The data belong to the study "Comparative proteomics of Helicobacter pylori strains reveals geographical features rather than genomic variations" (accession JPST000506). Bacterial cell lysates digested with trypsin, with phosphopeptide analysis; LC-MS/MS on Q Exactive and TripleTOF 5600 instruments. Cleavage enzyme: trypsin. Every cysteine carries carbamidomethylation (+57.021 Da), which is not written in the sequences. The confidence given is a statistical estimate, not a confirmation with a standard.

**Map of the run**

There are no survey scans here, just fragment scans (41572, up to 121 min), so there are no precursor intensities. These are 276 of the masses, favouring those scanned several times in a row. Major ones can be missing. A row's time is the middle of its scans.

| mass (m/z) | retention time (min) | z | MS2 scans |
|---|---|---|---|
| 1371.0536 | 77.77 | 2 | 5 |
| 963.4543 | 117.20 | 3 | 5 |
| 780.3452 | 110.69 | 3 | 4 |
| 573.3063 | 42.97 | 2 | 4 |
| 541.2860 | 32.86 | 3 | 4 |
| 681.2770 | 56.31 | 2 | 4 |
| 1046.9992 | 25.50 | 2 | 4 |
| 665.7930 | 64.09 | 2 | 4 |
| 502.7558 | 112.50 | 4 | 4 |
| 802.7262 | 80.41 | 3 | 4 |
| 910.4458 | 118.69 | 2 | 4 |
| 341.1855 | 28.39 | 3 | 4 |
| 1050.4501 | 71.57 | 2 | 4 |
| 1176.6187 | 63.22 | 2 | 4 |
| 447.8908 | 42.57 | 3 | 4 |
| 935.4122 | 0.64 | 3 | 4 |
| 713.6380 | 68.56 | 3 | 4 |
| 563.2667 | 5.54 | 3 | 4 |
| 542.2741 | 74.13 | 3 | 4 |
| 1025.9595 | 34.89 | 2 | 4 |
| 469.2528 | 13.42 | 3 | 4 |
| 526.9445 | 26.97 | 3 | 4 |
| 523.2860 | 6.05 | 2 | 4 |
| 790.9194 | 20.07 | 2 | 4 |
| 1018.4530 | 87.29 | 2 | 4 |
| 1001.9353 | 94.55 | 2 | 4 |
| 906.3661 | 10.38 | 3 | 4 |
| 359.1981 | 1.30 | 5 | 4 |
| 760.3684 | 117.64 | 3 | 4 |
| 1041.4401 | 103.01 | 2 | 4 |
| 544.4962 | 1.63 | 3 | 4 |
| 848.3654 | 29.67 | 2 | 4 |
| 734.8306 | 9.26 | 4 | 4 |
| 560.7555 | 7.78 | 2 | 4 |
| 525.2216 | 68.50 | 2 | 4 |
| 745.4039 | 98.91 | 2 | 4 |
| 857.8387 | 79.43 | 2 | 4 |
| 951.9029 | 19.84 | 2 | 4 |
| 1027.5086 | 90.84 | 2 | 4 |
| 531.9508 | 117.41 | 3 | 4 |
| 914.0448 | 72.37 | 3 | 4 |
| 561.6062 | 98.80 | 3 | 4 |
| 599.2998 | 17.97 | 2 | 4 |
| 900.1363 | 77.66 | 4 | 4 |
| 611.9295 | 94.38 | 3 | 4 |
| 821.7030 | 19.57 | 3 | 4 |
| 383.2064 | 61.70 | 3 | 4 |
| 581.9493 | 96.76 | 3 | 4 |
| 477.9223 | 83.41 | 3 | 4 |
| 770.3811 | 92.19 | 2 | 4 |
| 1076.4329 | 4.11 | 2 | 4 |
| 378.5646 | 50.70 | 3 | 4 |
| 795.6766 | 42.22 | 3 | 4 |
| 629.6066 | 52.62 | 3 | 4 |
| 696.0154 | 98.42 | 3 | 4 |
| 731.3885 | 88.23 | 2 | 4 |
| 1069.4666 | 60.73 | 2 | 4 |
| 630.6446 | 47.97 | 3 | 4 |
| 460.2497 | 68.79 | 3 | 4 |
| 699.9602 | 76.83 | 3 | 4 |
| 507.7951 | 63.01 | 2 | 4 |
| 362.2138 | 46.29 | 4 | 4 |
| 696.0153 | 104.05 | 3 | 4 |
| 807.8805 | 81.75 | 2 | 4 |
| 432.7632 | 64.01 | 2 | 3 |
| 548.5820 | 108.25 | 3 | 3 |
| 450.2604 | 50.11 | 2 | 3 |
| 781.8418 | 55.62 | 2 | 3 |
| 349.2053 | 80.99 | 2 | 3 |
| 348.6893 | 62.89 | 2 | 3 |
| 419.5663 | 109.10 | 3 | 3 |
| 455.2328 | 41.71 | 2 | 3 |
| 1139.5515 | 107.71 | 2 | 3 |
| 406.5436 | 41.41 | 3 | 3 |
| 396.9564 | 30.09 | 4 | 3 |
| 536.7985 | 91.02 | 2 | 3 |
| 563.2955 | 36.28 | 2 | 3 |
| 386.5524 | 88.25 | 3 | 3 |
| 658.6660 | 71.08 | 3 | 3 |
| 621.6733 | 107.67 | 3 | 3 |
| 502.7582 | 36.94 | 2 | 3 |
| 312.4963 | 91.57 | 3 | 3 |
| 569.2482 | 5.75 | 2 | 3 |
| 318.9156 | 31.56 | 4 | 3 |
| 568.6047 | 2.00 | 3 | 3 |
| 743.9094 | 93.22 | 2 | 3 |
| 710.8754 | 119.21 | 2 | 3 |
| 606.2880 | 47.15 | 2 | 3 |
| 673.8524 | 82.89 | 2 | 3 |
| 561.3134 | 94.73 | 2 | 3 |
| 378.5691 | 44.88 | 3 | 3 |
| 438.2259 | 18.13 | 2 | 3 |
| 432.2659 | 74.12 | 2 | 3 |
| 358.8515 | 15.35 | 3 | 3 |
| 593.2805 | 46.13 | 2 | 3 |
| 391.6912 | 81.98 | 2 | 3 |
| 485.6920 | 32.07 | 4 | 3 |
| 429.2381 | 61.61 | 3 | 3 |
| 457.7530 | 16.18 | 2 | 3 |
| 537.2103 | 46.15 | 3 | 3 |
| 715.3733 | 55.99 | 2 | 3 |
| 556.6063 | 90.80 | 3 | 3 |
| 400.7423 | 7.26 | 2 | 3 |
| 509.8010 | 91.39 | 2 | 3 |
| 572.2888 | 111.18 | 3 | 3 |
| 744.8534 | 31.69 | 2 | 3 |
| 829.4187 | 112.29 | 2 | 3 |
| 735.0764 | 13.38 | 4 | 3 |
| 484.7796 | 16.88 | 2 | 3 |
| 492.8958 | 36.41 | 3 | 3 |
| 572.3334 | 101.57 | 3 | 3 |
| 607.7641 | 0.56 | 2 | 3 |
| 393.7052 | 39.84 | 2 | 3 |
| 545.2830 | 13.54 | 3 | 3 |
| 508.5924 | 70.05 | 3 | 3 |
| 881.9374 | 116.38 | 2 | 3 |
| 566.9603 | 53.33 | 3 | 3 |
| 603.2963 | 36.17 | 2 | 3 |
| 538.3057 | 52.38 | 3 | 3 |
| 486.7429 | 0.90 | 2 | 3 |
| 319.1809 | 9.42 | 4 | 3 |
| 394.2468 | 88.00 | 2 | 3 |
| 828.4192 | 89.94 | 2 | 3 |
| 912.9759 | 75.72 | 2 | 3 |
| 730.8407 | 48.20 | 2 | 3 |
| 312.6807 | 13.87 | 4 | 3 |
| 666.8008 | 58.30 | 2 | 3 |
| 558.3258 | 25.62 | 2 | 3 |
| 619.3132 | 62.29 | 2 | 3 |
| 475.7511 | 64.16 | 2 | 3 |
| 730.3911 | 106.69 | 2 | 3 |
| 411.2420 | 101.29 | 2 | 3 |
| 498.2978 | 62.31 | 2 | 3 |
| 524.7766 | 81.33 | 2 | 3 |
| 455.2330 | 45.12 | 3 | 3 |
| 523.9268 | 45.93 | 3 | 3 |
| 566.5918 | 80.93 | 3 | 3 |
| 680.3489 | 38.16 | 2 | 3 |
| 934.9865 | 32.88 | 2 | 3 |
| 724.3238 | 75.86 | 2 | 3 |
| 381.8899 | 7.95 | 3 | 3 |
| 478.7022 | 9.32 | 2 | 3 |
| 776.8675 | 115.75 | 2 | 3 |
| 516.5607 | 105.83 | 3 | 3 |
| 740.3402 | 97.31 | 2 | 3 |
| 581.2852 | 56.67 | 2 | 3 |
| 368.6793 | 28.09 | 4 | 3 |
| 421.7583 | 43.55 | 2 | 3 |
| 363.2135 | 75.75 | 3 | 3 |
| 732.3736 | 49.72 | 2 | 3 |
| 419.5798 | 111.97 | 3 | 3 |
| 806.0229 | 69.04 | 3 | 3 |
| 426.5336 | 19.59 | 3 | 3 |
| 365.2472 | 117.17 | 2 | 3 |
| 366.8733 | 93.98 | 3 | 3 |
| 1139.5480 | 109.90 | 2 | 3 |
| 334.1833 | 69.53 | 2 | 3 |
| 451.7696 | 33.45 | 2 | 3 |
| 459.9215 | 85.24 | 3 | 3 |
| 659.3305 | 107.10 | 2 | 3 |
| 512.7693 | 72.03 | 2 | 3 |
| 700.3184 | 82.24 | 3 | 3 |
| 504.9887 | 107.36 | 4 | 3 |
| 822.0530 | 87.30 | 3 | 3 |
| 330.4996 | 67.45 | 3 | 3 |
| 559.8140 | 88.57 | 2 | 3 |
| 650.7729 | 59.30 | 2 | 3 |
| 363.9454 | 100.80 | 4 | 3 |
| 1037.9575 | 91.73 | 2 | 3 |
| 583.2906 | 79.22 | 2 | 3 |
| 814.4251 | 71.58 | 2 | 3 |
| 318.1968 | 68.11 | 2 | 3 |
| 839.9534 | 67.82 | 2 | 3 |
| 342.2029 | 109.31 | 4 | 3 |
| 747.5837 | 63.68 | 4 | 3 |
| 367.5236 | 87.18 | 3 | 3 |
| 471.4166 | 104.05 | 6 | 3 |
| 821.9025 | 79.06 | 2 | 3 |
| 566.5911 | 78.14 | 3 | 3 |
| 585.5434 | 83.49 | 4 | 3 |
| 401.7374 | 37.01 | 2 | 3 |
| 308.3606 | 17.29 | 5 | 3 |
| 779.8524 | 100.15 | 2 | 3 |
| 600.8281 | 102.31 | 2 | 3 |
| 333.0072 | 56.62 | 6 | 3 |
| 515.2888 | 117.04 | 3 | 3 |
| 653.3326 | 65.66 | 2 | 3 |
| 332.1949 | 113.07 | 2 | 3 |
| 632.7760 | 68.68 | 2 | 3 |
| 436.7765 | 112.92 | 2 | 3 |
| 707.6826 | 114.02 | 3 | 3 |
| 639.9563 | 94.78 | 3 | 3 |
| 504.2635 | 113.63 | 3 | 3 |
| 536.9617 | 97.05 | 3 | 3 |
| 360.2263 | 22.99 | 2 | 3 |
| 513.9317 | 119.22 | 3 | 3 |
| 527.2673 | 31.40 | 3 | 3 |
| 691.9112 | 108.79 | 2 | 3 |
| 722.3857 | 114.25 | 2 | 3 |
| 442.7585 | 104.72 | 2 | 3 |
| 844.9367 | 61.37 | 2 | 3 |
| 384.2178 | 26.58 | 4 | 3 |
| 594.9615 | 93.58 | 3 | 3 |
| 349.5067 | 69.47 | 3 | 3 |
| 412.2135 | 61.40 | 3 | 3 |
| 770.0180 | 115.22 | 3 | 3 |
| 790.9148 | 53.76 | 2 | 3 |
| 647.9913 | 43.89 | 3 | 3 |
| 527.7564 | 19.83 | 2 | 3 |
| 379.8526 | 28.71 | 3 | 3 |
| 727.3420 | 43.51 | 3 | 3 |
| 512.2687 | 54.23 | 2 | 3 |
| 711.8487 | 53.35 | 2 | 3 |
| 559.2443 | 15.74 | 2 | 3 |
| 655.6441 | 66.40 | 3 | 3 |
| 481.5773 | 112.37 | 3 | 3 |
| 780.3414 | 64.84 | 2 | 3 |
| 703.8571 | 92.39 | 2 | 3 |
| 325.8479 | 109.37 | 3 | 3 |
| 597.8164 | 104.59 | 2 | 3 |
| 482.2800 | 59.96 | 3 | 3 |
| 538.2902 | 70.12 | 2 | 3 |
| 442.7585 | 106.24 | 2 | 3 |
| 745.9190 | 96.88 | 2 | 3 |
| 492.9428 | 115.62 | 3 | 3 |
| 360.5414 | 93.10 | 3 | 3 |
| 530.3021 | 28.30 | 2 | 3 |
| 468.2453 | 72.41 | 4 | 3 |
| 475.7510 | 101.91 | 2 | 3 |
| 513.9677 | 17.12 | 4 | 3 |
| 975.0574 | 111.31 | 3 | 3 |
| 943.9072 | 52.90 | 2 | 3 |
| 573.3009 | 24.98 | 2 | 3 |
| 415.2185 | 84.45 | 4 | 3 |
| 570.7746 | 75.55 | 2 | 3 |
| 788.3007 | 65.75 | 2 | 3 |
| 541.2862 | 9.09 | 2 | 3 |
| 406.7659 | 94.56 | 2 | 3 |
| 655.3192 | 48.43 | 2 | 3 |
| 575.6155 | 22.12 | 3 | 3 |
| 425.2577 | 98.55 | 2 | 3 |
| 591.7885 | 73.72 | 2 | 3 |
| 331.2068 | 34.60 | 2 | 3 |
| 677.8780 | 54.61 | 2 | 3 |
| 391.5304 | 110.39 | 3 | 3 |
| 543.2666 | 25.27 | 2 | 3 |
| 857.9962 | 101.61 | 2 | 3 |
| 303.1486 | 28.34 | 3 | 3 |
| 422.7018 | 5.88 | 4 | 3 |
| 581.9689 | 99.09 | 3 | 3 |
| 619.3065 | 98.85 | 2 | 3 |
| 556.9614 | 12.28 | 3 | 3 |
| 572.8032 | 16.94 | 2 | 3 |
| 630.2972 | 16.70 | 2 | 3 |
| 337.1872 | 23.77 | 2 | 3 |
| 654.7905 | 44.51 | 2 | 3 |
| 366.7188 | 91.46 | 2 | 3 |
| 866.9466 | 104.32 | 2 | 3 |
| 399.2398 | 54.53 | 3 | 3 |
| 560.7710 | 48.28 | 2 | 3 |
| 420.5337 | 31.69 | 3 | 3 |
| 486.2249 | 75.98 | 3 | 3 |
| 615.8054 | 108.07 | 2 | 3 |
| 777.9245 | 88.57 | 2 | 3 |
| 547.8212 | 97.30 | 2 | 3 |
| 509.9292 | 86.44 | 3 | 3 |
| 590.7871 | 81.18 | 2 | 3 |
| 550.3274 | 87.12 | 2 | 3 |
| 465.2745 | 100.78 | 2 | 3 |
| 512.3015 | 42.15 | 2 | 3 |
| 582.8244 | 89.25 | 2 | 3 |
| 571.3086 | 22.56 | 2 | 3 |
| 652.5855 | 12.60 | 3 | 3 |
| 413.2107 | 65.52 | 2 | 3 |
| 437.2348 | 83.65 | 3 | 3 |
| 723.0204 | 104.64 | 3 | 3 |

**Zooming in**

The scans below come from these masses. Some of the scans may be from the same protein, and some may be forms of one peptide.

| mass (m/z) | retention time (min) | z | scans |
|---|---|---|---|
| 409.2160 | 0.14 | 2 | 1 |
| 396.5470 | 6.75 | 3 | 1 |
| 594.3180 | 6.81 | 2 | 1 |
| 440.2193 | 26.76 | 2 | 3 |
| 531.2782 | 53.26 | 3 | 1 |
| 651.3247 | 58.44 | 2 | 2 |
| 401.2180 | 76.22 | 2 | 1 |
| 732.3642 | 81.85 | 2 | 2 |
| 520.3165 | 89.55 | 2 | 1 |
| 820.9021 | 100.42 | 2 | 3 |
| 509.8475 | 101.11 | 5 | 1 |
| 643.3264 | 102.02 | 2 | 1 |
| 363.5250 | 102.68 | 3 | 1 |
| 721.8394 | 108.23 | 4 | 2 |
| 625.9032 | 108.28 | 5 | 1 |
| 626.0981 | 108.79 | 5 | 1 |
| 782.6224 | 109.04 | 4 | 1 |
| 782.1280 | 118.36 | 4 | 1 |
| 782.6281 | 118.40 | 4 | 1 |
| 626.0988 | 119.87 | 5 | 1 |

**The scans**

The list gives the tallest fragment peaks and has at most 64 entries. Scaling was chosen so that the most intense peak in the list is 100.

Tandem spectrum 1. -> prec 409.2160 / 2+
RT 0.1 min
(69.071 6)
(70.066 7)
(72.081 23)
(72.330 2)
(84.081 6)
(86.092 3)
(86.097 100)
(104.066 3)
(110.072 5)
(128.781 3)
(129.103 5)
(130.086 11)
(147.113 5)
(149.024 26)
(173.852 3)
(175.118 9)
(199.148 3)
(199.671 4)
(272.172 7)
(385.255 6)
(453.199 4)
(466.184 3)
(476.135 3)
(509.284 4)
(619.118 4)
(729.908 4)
Candidate sequences: {"IGM[Oxidation]DLPR": "95%"}
Protein: a variant or close relative of Carbamoyl phosphate synthase large chain (carB, Q9ZKT2)
Assigned peaks:
immonium P: 70.066
immonium L/I: 86.097
y1: 175.118
y2: 272.172
y3: 385.255

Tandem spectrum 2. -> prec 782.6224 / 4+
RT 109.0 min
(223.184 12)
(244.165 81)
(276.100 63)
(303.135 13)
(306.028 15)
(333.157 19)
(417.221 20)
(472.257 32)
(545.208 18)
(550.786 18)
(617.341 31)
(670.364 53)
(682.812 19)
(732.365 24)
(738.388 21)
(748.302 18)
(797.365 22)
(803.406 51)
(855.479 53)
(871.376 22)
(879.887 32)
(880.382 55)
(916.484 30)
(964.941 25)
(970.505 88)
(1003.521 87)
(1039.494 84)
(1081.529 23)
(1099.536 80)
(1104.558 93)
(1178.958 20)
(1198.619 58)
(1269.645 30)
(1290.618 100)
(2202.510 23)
Candidate sequences: {"TREITHTNSCYFTM[Oxidation]VAVEN[Deamidated]GKPTPMPK selected as M+1": "90%"}
Protein: Protein VdlD (vdlD, P0A0Q7)
Assigned peaks:
y2: 244.165
y4: 472.257
y6: 670.364
b6: 738.388
b13-H2O^2: 797.365
y8: 855.479
b14-NH3^2: 871.376
b14^2: 879.887
b14^2+i: 880.382
b16^2: 964.941
y9: 970.505
y10-H2O: 1081.529
y10: 1099.536
y11: 1198.619
y12: 1269.645

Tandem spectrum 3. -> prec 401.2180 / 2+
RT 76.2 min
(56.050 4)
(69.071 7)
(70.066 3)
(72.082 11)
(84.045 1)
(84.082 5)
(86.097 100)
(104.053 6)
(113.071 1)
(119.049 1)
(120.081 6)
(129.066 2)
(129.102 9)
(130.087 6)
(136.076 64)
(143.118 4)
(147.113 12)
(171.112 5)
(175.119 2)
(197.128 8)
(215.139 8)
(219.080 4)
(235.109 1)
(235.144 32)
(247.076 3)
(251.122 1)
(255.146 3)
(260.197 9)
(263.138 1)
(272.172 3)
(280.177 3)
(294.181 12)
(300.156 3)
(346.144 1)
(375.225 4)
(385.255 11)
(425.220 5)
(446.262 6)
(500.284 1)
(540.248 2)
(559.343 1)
Compared with scan 1, the neutral mass is about 16.00 Da lighter. Recurring here: scan 1's y1, y2 and y3.
Candidate sequences: {"IGMDLPR": "98%"}
Protein: a variant or close relative of Carbamoyl phosphate synthase large chain (carB, Q9ZKT2)
Assigned peaks:
immonium P: 70.066
immonium L/I: 86.097
immonium M: 104.053
a2: 143.118
b2: 171.112
y1: 175.119
y2-NH3: 255.146
y2: 272.172
y3: 385.255
y4: 500.284

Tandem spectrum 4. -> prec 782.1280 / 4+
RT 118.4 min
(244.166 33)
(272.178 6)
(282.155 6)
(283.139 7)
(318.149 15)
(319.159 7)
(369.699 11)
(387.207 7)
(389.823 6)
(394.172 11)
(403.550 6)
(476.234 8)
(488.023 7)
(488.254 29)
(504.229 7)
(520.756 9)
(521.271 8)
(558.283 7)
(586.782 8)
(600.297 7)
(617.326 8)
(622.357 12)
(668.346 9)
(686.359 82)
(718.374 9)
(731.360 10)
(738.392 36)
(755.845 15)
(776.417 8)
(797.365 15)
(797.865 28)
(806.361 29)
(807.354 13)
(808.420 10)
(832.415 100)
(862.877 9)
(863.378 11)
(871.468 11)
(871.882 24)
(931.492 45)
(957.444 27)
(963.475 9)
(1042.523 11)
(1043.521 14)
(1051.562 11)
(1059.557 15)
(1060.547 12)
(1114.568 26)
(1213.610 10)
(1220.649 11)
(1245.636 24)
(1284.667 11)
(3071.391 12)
Candidate sequences: {"TREITHTNSCYFTMVAVENGKPTPM[Oxidation]PK": "99%"}
Protein: Protein VdlD (vdlD, P0A0Q7)
Assigned peaks:
y2: 244.166
b6^2: 369.699
y4: 488.254
b12^3: 504.229
b9^2: 520.756
y6-CH4SO: 622.357
y6-H2O: 668.346
y6: 686.359
b6: 738.392
b12^2: 755.845
y15-CH4SO^2: 776.417
b13-H2O^2: 797.365
b13-NH3^2: 797.865
b13^2: 806.361
y15^2: 808.420
b14-H2O^2: 862.877
b14-NH3^2: 863.378
y8: 871.468
b14^2: 871.882
y17^2: 963.475
y10: 1114.568
y11: 1213.610
y12: 1284.667
Apparently also in the isolation window: GM[Oxidation]IWQVGGTAQVDGK (2+), giving b3 318.149, y3 319.159, y6 617.326, y7 718.374, b6 731.360, y9 832.415

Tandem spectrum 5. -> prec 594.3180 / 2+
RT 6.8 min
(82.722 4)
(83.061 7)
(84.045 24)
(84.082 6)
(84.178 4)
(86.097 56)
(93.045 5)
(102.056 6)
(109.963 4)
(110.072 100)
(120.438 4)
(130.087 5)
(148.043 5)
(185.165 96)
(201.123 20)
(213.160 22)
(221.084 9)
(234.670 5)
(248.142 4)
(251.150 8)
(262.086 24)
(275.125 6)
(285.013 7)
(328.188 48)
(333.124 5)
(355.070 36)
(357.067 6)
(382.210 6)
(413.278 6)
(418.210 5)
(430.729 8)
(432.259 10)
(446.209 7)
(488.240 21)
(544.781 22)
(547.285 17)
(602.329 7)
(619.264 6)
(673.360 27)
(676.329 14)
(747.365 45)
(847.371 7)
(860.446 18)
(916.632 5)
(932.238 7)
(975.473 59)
Candidate sequences: {"VIDIAEDREK": "99%"}
Protein: Carbamoyl phosphate synthase large chain (carB, Q9ZKT2)
Assigned peaks:
immonium E-H2O: 84.045
immonium K-NH3: 84.082
immonium L/I: 86.097
immonium E: 102.056
y1-NH3: 130.087
a2: 185.165
b2: 213.160
b3: 328.188
y7^2: 430.729
y3: 432.259
y8^2: 488.240
y9^2: 544.781
y4: 547.285
y5: 676.329
y6: 747.365
y7: 860.446
y8: 975.473

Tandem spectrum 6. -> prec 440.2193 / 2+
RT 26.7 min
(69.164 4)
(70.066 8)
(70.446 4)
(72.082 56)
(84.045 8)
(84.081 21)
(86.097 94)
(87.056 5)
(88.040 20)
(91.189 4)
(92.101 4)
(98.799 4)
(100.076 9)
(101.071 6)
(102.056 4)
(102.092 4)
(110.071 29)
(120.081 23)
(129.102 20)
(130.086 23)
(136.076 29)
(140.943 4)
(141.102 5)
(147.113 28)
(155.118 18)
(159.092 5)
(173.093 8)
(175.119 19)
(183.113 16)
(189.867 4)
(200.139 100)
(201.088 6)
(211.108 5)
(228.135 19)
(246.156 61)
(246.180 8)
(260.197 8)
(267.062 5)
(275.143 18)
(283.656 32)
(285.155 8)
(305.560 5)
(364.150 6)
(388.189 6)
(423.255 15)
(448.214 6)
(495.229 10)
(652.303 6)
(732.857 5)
Candidate sequences: {"NLGFSDAR": "98%"}
Protein: Carbamoyl phosphate synthase large chain (carB, Q9ZKT2)
Assigned peaks:
immonium L/I: 86.097
a1: 87.056
immonium D: 88.040
immonium F: 120.081
y1: 175.119
a2: 200.139
b2-NH3: 211.108
b2: 228.135
y2: 246.156
b3: 285.155
y4: 448.214
y6: 652.303

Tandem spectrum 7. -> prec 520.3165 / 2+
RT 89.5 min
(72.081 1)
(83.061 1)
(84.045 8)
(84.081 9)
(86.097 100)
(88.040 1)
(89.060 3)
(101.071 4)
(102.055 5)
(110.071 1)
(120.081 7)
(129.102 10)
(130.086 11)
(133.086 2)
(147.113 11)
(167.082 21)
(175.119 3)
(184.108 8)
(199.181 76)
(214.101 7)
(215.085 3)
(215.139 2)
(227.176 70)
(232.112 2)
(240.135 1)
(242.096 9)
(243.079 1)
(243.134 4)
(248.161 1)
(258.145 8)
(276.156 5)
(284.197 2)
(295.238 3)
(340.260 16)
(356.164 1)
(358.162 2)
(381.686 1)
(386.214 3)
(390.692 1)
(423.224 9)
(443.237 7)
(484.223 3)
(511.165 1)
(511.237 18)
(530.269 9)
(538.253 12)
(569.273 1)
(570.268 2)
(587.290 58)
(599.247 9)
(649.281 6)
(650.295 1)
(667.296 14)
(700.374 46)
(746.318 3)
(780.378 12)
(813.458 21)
Candidate sequences: {"ILIIGSGPNR": "99%"}
Protein: Carbamoyl phosphate synthase large chain (carB, Q9ZKT2)
Assigned peaks:
immonium L/I: 86.097
y1: 175.119
a2: 199.181
b2: 227.176
internal-IGS-H2O: 240.135
internal-IGS: 258.145
internal-IIG: 284.197
b3: 340.260
y3: 386.214
y4: 443.237
y5: 530.269
y6-H2O: 569.273
y6-NH3: 570.268
y6: 587.290
y7: 700.374
y8: 813.458
Apparently also in the isolation window: QMLEDFEK (2+), giving y1 147.113, y2 276.156, y3 423.224, y4 538.253, y5 667.296, y6 780.378

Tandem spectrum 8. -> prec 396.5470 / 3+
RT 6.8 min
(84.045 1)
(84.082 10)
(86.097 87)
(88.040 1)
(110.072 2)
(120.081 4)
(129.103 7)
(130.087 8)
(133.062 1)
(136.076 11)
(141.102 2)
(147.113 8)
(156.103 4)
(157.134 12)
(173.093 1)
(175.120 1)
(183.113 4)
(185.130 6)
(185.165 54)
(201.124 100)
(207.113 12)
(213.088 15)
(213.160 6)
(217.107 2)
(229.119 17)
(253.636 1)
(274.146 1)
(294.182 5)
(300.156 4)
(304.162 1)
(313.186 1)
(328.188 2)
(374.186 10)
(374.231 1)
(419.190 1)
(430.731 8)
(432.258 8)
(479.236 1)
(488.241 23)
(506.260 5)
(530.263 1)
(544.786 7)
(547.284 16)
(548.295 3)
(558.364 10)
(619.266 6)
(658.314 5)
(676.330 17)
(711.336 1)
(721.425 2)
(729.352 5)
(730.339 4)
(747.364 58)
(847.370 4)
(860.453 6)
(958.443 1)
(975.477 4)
The same neutral mass as scan 5, at another charge and at about the same time. The peaks in common include scan 5's y4, y5, y6, y7, y7^2, y8, y8^2 and y9^2.
Candidate sequences: {"VIDIAEDREK": "99%"}
Protein: Carbamoyl phosphate synthase large chain (carB, Q9ZKT2)
Assigned peaks:
immonium E-H2O: 84.045
immonium K-NH3: 84.082
immonium L/I: 86.097
immonium D: 88.040
y1-H2O: 129.103
y1-NH3: 130.087
y1: 147.113
internal-IA-CO: 157.134
internal-IA: 185.130
a2: 185.165
internal-ID-CO: 201.124
b2: 213.160
internal-ID: 229.119
y4^2: 274.146
internal-DIA: 300.156
b3: 328.188
y6^2: 374.186
y7^2: 430.731
y3: 432.258
y8-H2O^2: 479.236
y8^2: 488.241
y4-NH3: 530.263
y9^2: 544.786
y4: 547.284
y5-H2O: 658.314
y5: 676.330
y6-H2O: 729.352
y6-NH3: 730.339
y6: 747.364
y7: 860.453
y8-NH3: 958.443
y8: 975.477

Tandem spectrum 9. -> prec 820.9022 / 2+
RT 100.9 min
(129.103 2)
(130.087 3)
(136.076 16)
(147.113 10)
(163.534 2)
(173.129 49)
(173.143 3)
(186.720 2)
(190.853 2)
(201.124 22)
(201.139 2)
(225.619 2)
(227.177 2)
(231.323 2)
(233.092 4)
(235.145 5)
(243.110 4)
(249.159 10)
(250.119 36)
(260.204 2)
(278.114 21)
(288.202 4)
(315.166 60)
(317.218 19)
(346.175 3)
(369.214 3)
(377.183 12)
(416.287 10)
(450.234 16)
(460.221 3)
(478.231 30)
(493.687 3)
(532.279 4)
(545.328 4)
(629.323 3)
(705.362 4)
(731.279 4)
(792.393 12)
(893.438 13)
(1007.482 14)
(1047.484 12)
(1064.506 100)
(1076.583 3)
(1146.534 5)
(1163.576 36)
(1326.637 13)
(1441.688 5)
Candidate sequences: {"SINYVGNTSCEVGIK": "99%"}
Protein: Protein VdlD (vdlD, P0A0Q7)
Assigned peaks:
y1-H2O: 129.103
y1-NH3: 130.087
immonium Y: 136.076
y1: 147.113
a2: 173.129
b2: 201.124
internal-NY-CO: 250.119
internal-NY: 278.114
b3: 315.166
y3: 317.218
internal-NYV: 377.183
y4: 416.287
a4: 450.234
b4-H2O: 460.221
b4: 478.231
y5: 545.328
y6: 705.362
y7: 792.393
y8: 893.438
y9: 1007.482
y10-NH3: 1047.484
y10: 1064.506
y11: 1163.576
y12: 1326.637

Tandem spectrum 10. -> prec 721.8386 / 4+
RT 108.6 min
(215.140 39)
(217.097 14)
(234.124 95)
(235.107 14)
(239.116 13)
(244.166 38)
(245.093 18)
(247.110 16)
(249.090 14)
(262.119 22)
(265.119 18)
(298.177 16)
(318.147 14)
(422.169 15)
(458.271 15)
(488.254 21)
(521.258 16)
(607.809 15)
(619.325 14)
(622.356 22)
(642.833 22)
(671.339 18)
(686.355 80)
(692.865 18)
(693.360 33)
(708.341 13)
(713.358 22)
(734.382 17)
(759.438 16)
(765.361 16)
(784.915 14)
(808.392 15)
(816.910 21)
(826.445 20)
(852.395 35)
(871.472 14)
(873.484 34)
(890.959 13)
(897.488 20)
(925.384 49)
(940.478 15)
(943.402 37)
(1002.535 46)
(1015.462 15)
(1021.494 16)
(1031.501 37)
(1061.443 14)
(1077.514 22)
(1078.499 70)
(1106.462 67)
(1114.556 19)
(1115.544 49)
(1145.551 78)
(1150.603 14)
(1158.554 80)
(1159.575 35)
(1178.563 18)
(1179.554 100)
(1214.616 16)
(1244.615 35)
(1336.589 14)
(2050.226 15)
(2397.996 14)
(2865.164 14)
Compared with scan 4, this peptide measures about 241.16 Da lighter. The peaks in common include that scan's y2, y4, y6, y8 and y10.
Candidate sequences: {"EITHTNSCYFTM[Oxidation]VAVENGKPTPM[Oxidation]PK": "90%"}
Protein: Protein VdlD (vdlD, P0A0Q7)
Assigned peaks:
a2: 215.140
y2: 244.166
internal-M[Oxidation]VA: 318.147
y4: 488.254
y6-CH4SO: 622.356
y12^2: 642.833
y6: 686.355
y8: 871.472
b8-H2O: 925.384
b8: 943.402
b9: 1106.462
y10: 1114.556

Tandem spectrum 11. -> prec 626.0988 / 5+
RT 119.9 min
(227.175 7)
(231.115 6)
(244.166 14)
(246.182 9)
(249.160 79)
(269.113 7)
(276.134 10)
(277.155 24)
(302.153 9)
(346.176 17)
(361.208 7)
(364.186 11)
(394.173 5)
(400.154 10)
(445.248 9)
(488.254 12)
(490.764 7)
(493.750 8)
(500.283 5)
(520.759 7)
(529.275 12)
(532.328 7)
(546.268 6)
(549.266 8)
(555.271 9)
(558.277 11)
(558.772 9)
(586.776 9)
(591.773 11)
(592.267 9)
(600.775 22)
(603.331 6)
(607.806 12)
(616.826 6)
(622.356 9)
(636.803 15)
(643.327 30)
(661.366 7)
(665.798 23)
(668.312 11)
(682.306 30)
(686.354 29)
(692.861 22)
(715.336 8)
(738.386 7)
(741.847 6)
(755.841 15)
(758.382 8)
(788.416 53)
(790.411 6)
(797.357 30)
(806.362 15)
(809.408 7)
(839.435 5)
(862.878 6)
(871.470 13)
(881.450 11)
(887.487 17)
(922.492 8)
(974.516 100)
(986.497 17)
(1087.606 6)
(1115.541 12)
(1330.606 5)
Against scan 4, this peptide measures about 0.97 Da heavier. Shared peaks include scan 4's b6, b9^2, b12^2, b13^2, y2, y4, y6 and y8. Shifted by that mass: scan 4's y10 to 1115.541.
Candidate sequences: {"TREITHTNSCYFTMVAVEN[Deamidated]GKPTPM[Oxidation]PK": "99%"}
Protein: Protein VdlD (vdlD, P0A0Q7)
Assigned peaks:
y2: 244.166
internal-MVA: 302.153
y4: 488.254
y9^2: 493.750
b4: 500.283
b9^2: 520.759
y10-H2O^2: 549.266
y10^2: 558.277
b10-H2O^2: 591.773
b10-NH3^2: 592.267
b10^2: 600.775
y11^2: 607.806
y6-CH4SO: 622.356
y12^2: 643.327
b11^2: 682.306
y6: 686.354
y13^2: 692.861
b6: 738.386
b12^2: 755.841
y14^2: 758.382
b13-H2O^2: 797.357
b13^2: 806.362
b7: 839.435
b14-H2O^2: 862.878
y8: 871.470
y9: 986.497
y10: 1115.541

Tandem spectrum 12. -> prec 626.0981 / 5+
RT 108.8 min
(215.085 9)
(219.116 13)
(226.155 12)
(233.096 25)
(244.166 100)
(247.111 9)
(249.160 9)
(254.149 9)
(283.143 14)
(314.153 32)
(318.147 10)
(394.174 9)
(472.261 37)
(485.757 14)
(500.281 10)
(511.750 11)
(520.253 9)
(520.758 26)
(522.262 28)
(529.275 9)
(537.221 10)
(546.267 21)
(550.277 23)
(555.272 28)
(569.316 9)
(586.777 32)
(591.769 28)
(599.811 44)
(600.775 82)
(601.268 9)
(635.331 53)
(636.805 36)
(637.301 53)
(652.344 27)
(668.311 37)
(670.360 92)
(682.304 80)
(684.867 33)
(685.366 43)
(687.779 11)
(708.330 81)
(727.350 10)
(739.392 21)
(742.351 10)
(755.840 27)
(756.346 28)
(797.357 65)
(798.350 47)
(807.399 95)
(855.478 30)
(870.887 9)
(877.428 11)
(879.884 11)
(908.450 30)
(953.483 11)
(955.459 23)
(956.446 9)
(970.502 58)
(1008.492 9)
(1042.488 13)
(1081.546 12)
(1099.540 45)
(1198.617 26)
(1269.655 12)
Same precursor as scan 11, but 11 min earlier. A modification may sit on another residue here, which would move the fragments between the two sites. Shared peaks include that scan's b4, b9^2, b10^2, b11^2, b12^2 and y2.
Candidate sequences: {"TREITHTNSCYFTM[Oxidation]VAVEN[Deamidated]GKPTPMPK": "99%"}
Protein: Protein VdlD (vdlD, P0A0Q7)
Assigned peaks:
internal-M[Oxidation]V-CO: 219.116
y2-H2O: 226.155
y2: 244.166
internal-M[Oxidation]V: 247.111
internal-M[Oxidation]VA: 318.147
y4: 472.261
y9^2: 485.757
b4: 500.281
b9-H2O^2: 511.750
b9^2: 520.758
y10^2: 550.277
b10-H2O^2: 591.769
y11^2: 599.811
b10^2: 600.775
y12^2: 635.331
y6-H2O: 652.344
y6: 670.360
b11^2: 682.304
y13^2: 684.867
y13^2+i: 685.366
b12^2: 755.840
b12^2+i: 756.346
b13-H2O^2: 797.357
y8: 855.478
b14-H2O^2: 870.887
b14^2: 879.884
b8: 953.483
y17-NH3^2: 955.459
y9: 970.502
y10-H2O: 1081.546
y10: 1099.540
y11: 1198.617
y12: 1269.655

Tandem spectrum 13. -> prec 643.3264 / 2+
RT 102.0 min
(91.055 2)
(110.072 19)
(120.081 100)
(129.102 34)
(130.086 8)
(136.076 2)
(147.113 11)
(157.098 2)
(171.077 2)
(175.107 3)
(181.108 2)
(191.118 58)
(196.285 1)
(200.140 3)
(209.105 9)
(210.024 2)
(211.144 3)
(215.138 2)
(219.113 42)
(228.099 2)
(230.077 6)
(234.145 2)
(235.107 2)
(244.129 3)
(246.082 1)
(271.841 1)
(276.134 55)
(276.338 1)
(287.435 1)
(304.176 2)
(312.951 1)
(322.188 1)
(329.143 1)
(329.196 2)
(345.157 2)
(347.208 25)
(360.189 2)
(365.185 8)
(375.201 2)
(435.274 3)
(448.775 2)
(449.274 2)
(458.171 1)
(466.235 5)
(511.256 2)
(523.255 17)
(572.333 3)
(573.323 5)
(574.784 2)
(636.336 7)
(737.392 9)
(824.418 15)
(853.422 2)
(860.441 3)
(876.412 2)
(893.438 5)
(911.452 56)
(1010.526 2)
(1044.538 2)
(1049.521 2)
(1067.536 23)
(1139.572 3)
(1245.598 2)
Candidate sequences: {"FAGVSSTLGTSMK": "99%"}
Protein: Carbamoyl phosphate synthase large chain (carB, Q9ZKT2)
Assigned peaks:
immonium F: 120.081
y1-H2O: 129.102
y1-NH3: 130.086
y1: 147.113
internal-GV: 157.098
a2: 191.118
internal-TL: 215.138
b2: 219.113
internal-GVS: 244.129
b3: 276.134
a4: 347.208
y7-H2O^2: 360.189
y3: 365.185
b4: 375.201
y4: 466.235
y5: 523.255
y6: 636.336
y7: 737.392
y8: 824.418
y9-H2O: 893.438
y9: 911.452
y10: 1010.526
y11-H2O: 1049.521
y11: 1067.536

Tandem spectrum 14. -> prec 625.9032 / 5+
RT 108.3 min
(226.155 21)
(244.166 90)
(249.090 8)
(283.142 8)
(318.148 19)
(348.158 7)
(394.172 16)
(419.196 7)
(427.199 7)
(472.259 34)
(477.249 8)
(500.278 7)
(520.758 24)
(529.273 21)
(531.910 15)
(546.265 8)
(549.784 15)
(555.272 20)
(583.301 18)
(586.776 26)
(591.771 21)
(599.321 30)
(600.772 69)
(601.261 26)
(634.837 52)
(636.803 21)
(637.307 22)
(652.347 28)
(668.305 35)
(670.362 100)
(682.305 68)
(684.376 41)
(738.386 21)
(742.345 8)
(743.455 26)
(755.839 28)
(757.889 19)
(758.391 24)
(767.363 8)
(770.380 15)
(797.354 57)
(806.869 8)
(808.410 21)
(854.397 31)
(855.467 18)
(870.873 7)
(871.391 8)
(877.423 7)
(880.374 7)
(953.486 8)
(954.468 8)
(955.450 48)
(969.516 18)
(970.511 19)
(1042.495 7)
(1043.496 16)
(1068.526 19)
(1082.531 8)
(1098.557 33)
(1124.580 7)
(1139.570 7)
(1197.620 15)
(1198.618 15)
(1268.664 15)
The same neutral mass as scan 4, at another charge, but 10 min earlier. A modification may sit on another residue here, which would move the fragments between the two sites. The peaks in common include scan 4's b6, b9^2, b12^2, y2 and y15^2.
Candidate sequences: {"TREITHTNSCYFTM[Oxidation]VAVENGKPTPMPK": "99%"}
Protein: Protein VdlD (vdlD, P0A0Q7)
Assigned peaks:
y2-H2O: 226.155
y2: 244.166
internal-TM[Oxidation]: 249.090
internal-M[Oxidation]VA: 318.148
internal-TM[Oxidation]V: 348.158
internal-TM[Oxidation]VA: 419.196
internal-PTPM: 427.199
y4: 472.259
b8^2: 477.249
b4: 500.278
b9^2: 520.758
y10^2: 549.784
b10-H2O^2: 591.771
y11^2: 599.321
b10^2: 600.772
y12^2: 634.837
y6-H2O: 652.347
y6: 670.362
b11^2: 682.305
y13^2: 684.376
b6: 738.386
b12^2: 755.839
y14^2: 757.889
y14^2+i: 758.391
b13-H2O^2: 797.354
y15^2: 808.410
y8: 855.467
b14-H2O^2: 870.873
b8: 953.486
y17-H2O^2: 954.468
y9: 969.516
y9+i: 970.511
precursor^3: 1042.495
y18^2: 1043.496
y10: 1098.557
y11: 1197.620
y11+i: 1198.618
y12: 1268.664

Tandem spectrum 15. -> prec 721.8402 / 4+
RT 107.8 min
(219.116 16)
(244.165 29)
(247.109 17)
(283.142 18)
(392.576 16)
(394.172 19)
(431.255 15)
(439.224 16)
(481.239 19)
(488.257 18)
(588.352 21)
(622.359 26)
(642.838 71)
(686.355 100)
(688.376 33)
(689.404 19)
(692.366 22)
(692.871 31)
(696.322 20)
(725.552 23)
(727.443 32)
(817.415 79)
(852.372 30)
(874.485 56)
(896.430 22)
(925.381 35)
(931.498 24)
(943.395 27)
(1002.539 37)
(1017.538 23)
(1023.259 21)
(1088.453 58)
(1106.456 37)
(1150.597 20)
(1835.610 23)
Same precursor as scan 10. Shared peaks include that scan's b8, b9, y2, y4, y6 and y12^2.
Candidate sequences: {"EITHTNSCYFTM[Oxidation]VAVENGKPTPM[Oxidation]PK": "90%"}
Protein: Protein VdlD (vdlD, P0A0Q7)
Assigned peaks:
internal-M[Oxidation]V-CO: 219.116
y2: 244.165
internal-M[Oxidation]V: 247.109
b4: 481.239
y4: 488.257
y6-CH4SO: 622.359
y12^2: 642.838
y6: 686.355
y13^2: 692.366
y13^2+i: 692.871
b6: 696.322
b8-H2O: 925.381
b8: 943.395
b9-H2O: 1088.453
b9: 1106.456

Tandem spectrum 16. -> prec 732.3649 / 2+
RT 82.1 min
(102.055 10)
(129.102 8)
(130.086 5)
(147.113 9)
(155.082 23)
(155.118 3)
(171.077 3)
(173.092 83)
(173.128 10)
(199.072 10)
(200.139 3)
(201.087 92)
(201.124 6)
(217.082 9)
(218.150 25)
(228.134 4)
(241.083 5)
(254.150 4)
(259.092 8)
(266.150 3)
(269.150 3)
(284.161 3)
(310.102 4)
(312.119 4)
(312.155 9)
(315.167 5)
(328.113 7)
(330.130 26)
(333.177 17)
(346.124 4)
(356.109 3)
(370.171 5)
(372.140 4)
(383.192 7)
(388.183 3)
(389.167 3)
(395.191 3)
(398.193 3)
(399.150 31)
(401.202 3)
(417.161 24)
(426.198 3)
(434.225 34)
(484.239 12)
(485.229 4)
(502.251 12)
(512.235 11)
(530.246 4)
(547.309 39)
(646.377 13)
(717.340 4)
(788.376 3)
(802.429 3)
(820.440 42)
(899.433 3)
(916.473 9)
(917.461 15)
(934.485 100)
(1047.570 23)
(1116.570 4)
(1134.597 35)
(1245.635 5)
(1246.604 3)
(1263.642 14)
Candidate sequences: {"AEESINSSVLTDAK": "99%"}
Protein: a variant or close relative of Carbamoyl phosphate synthase large chain (carB, Q9ZKT2)
Assigned peaks:
immonium E: 102.055
y1-H2O: 129.102
y1-NH3: 130.086
y1: 147.113
a2: 173.092
internal-ES-H2O: 199.072
y2-H2O: 200.139
b2: 201.087
y2-NH3: 201.124
internal-ES: 217.082
y2: 218.150
internal-IN: 228.134
internal-EE-H2O: 241.083
internal-EE: 259.092
b3-H2O: 312.119
y3-H2O: 315.167
internal-EES-H2O: 328.113
b3: 330.130
y3: 333.177
internal-EES: 346.124
internal-NSSV: 388.183
a4: 389.167
b4-H2O: 399.150
internal-LTDA: 401.202
b4: 417.161
y4: 434.225
a5: 502.251
b5-H2O: 512.235
b5: 530.246
y5: 547.309
y6: 646.377
y8-H2O: 802.429
y8: 820.440
y9-H2O: 916.473
y9-NH3: 917.461
y9: 934.485
y10: 1047.570
y11: 1134.597
y12-H2O: 1245.635
y12: 1263.642

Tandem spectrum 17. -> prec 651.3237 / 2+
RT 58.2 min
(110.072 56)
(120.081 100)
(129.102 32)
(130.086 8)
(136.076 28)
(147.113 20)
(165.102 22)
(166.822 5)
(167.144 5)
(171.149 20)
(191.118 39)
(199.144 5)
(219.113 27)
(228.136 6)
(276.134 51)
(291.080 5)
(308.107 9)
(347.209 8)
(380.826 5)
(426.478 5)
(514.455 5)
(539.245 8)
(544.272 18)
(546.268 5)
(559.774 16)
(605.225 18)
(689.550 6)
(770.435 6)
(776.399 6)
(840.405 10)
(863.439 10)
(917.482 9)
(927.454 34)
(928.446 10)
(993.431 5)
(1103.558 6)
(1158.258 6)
Compared with scan 13, this peptide measures about 15.99 Da heavier. The peaks in common include scan 13's b2, b3 and y1. Moved by the same mass: that scan's y5 to 539.245, y8 to 840.405, y9 to 927.454.
Candidate sequences: {"FAGVSSTLGTSM[Oxidation]K": "99%"}
Protein: Carbamoyl phosphate synthase large chain (carB, Q9ZKT2)
Assigned peaks:
immonium F: 120.081
y1-H2O: 129.102
y1-NH3: 130.086
y1: 147.113
a2: 191.118
b2: 219.113
internal-AGV: 228.136
b3: 276.134
y5: 539.245
y8: 840.405
y9: 927.454

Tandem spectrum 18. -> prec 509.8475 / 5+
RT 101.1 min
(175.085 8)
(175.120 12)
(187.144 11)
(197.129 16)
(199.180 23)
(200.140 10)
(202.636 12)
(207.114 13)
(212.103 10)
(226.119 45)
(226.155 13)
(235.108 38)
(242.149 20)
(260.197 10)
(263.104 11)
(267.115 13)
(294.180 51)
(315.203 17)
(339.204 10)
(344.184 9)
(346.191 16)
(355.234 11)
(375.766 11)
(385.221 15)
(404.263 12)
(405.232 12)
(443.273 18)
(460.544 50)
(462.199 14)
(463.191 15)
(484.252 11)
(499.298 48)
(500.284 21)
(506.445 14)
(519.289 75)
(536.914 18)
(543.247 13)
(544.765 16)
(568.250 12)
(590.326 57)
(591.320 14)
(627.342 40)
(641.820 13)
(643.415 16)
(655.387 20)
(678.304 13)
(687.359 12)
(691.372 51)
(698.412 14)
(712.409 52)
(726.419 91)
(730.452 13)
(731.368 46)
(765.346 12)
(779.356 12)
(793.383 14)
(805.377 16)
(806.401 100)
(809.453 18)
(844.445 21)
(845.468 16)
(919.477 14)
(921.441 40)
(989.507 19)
Candidate sequences: {"PQIQSSHSNHFDFTIDTADRTK": "90%"}
Protein: Protein VdlD (vdlD, P0A0Q7)
Assigned peaks:
y3^2: 202.636
b2: 226.119
b3: 339.204
y6^2: 346.191
y3: 404.263
precursor-NH3^5: 506.445
y4: 519.289
y5: 590.326
y11^2: 641.820
y6: 691.372
y7: 806.401
y8: 919.477

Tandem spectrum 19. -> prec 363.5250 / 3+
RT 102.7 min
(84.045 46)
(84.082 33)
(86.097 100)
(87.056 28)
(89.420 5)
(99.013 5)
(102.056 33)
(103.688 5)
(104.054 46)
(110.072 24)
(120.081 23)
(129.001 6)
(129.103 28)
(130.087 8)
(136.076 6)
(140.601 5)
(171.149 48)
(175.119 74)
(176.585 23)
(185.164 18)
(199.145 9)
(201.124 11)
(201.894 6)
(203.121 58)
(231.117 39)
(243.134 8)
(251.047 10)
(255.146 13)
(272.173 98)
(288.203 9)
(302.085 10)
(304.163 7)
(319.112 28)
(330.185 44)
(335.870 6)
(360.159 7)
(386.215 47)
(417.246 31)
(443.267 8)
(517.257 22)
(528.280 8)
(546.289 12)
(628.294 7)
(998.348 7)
Candidate sequences: {"MVVIEMNPR": "99%"}
Protein: Carbamoyl phosphate synthase large chain (carB, Q9ZKT2)
Assigned peaks:
immonium E-H2O: 84.045
immonium L/I: 86.097
immonium N: 87.056
immonium E: 102.056
immonium M: 104.054
internal-VV-CO: 171.149
y1: 175.119
internal-VV: 199.145
a2: 203.121
b2: 231.117
internal-IE: 243.134
y2-NH3: 255.146
y2: 272.173
b3: 330.185
y3: 386.215
b4: 443.267
y4: 517.257
y5-H2O: 628.294

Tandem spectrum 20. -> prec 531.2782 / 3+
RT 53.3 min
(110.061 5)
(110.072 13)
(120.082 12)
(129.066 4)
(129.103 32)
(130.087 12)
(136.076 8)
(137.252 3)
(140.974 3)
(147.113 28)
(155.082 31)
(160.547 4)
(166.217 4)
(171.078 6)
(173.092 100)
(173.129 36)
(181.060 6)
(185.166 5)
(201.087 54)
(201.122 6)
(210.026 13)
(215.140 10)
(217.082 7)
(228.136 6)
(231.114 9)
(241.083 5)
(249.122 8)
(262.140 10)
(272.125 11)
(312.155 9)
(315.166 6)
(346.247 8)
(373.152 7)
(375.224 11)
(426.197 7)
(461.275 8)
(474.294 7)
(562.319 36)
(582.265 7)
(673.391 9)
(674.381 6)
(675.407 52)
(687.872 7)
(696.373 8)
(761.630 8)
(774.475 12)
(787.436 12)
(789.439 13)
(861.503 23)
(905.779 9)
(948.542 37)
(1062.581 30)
Against scan 16, the neutral mass is about 128.10 Da heavier. The peaks in common include scan 16's b2 and y1. Moved by the same mass: scan 16's y2 to 346.247 (y3 here), y3 to 461.275 (y4 here), y4 to 562.319 (y5 here), y5 to 675.407 (y6 here), y6 to 774.475 (y7 here).
Candidate sequences: {"AEESINSSVLTDAKK": "99%"}
Protein: a variant or close relative of Carbamoyl phosphate synthase large chain (carB, Q9ZKT2)
Assigned peaks:
y1-H2O: 129.103
y1-NH3: 130.087
y1: 147.113
a2: 173.092
internal-SI-CO: 173.129
b2: 201.087
internal-SI: 201.122
internal-LT: 215.140
internal-ES: 217.082
internal-IN: 228.136
internal-SIN: 315.166
y3: 346.247
y4: 461.275
y5: 562.319
y6: 675.407
y13-NH3^2: 687.872
y13^2: 696.373
y7: 774.475
y8: 861.503
y9: 948.542
y10: 1062.581

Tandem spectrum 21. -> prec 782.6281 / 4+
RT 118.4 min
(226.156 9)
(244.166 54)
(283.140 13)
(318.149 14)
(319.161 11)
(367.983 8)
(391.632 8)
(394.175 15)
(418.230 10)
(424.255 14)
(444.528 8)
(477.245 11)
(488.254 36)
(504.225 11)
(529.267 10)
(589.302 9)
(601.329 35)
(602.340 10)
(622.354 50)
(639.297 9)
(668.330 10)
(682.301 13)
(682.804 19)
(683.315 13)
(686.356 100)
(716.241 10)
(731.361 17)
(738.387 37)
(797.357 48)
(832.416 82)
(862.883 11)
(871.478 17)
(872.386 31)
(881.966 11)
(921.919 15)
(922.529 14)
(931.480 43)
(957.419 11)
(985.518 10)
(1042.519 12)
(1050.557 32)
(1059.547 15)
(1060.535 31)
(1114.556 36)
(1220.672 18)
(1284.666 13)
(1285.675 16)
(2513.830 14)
Candidate sequences: {"TREITHTN[Deamidated]SCYFTMVAVENGKPTPM[Oxidation]PK selected as M+1": "55%", "TREITHTNSCYFTMVAVENGKPTPM[Oxidation]PK selected as M+2": "35%"}
A deamidated peptide is hard to tell from a heavier isotope of the unmodified one.
Protein: Protein VdlD (vdlD, P0A0Q7)
Assigned peaks under the best match:
y2-H2O: 226.156
y2: 244.166
y4-CH4SO: 424.255
y4: 488.254
y5: 589.302
b5: 601.329
y6-CH4SO: 622.354
b11^2: 682.804
y6: 686.356
b6: 738.387
y8: 871.478
b14^2: 872.386
b15^2: 921.919
b16^2: 957.419
y9: 985.518
y10-CH4SO: 1050.557
y10: 1114.556
y12-CH4SO: 1220.672
y12: 1284.666
y12+i: 1285.675

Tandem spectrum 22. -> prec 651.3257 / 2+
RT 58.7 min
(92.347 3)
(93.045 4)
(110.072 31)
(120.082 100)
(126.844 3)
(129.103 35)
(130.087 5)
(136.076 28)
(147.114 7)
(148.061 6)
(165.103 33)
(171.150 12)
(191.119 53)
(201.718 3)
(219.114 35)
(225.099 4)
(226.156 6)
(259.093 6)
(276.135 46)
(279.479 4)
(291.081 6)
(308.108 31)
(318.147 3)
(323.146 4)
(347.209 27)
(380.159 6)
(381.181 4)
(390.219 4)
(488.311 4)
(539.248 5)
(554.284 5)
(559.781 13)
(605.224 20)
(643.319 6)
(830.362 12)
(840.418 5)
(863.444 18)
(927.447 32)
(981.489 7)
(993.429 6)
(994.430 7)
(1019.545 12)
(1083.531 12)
Same precursor as scan 17. Shared peaks include scan 17's b2, b3, y1, y5, y8 and y9.
Candidate sequences: {"FAGVSSTLGTSM[Oxidation]K": "99%"}
Protein: Carbamoyl phosphate synthase large chain (carB, Q9ZKT2)
Assigned peaks:
immonium F: 120.082
y1-H2O: 129.103
y1-NH3: 130.087
y1: 147.114
a2: 191.119
b2: 219.114
b3: 276.135
y3: 381.181
y5: 539.248
y8: 840.418
y9-CH4SO: 863.444
y9: 927.447
y11-CH4SO: 1019.545
y11: 1083.531

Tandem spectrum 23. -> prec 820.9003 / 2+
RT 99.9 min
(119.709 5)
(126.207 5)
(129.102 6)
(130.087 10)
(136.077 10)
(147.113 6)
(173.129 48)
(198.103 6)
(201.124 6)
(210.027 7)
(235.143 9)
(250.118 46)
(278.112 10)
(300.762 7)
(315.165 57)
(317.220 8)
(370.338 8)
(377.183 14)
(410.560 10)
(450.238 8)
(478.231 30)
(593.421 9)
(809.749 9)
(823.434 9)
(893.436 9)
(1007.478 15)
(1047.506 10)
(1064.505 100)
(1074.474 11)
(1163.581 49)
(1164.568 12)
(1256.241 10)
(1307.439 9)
Same precursor as scan 9. Recurring here: scan 9's b3, b4, y1, y3, y8, y9, y10 and y11.
Candidate sequences: {"SINYVGNTSCEVGIK": "99%"}
Protein: Protein VdlD (vdlD, P0A0Q7)
Assigned peaks:
y1-H2O: 129.102
y1-NH3: 130.087
immonium Y: 136.077
y1: 147.113
a2: 173.129
b2: 201.124
internal-NY-CO: 250.118
internal-NY: 278.112
b3: 315.165
y3: 317.220
internal-NYV: 377.183
a4: 450.238
b4: 478.231
y8: 893.436
y9: 1007.478
y10: 1064.505
y11: 1163.581

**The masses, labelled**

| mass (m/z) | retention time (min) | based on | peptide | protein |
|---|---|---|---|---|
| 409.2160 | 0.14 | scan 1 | IGM[Oxidation]DLPR | a variant or close relative of carB |
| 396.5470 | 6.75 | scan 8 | VIDIAEDREK | carB |
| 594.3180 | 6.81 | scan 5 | VIDIAEDREK | carB |
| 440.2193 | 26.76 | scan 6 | NLGFSDAR | carB |
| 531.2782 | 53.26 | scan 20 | AEESINSSVLTDAKK | a variant or close relative of carB |
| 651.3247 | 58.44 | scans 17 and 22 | FAGVSSTLGTSM[Oxidation]K | carB |
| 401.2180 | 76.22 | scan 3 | IGMDLPR | a variant or close relative of carB |
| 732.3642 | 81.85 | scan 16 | AEESINSSVLTDAK | a variant or close relative of carB |
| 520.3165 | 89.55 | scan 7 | ILIIGSGPNR | carB |
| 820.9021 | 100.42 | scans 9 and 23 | SINYVGNTSCEVGIK | vdlD |
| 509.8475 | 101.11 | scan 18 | PQIQSSHSNHFDFTIDTADRTK | vdlD |
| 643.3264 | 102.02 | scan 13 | FAGVSSTLGTSMK | carB |
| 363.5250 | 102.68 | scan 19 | MVVIEMNPR | carB |
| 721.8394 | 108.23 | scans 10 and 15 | EITHTNSCYFTM[Oxidation]VAVENGKPTPM[Oxidation]PK | vdlD |
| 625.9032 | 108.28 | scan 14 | TREITHTNSCYFTM[Oxidation]VAVENGKPTPMPK | vdlD |
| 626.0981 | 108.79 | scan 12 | TREITHTNSCYFTM[Oxidation]VAVEN[Deamidated]GKPTPMPK | vdlD |
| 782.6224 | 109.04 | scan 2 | TREITHTNSCYFTM[Oxidation]VAVEN[Deamidated]GKPTPMPK selected as M+1 | vdlD |
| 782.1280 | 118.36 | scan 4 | TREITHTNSCYFTMVAVENGKPTPM[Oxidation]PK | vdlD |
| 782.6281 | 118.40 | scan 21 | TREITHTN[Deamidated]SCYFTMVAVENGKPTPM[Oxidation]PK selected as M+1 (uncertain) | vdlD |
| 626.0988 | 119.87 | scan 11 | TREITHTNSCYFTMVAVEN[Deamidated]GKPTPM[Oxidation]PK | vdlD |

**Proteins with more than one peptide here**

- Scans 1, 3, 5, 6, 7, 8, 13, 16, 17, 19, 20 and 22: 8 peptides of Carbamoyl phosphate synthase large chain (carB, Q9ZKT2) or of its close relatives.
- Scans 2, 4, 9, 10, 11, 12, 14, 15, 18, 21 and 23: 4 peptides of Protein VdlD (vdlD, P0A0Q7). These scans cover residues 2-23, 91-105 and 113-139 of its 174 residues.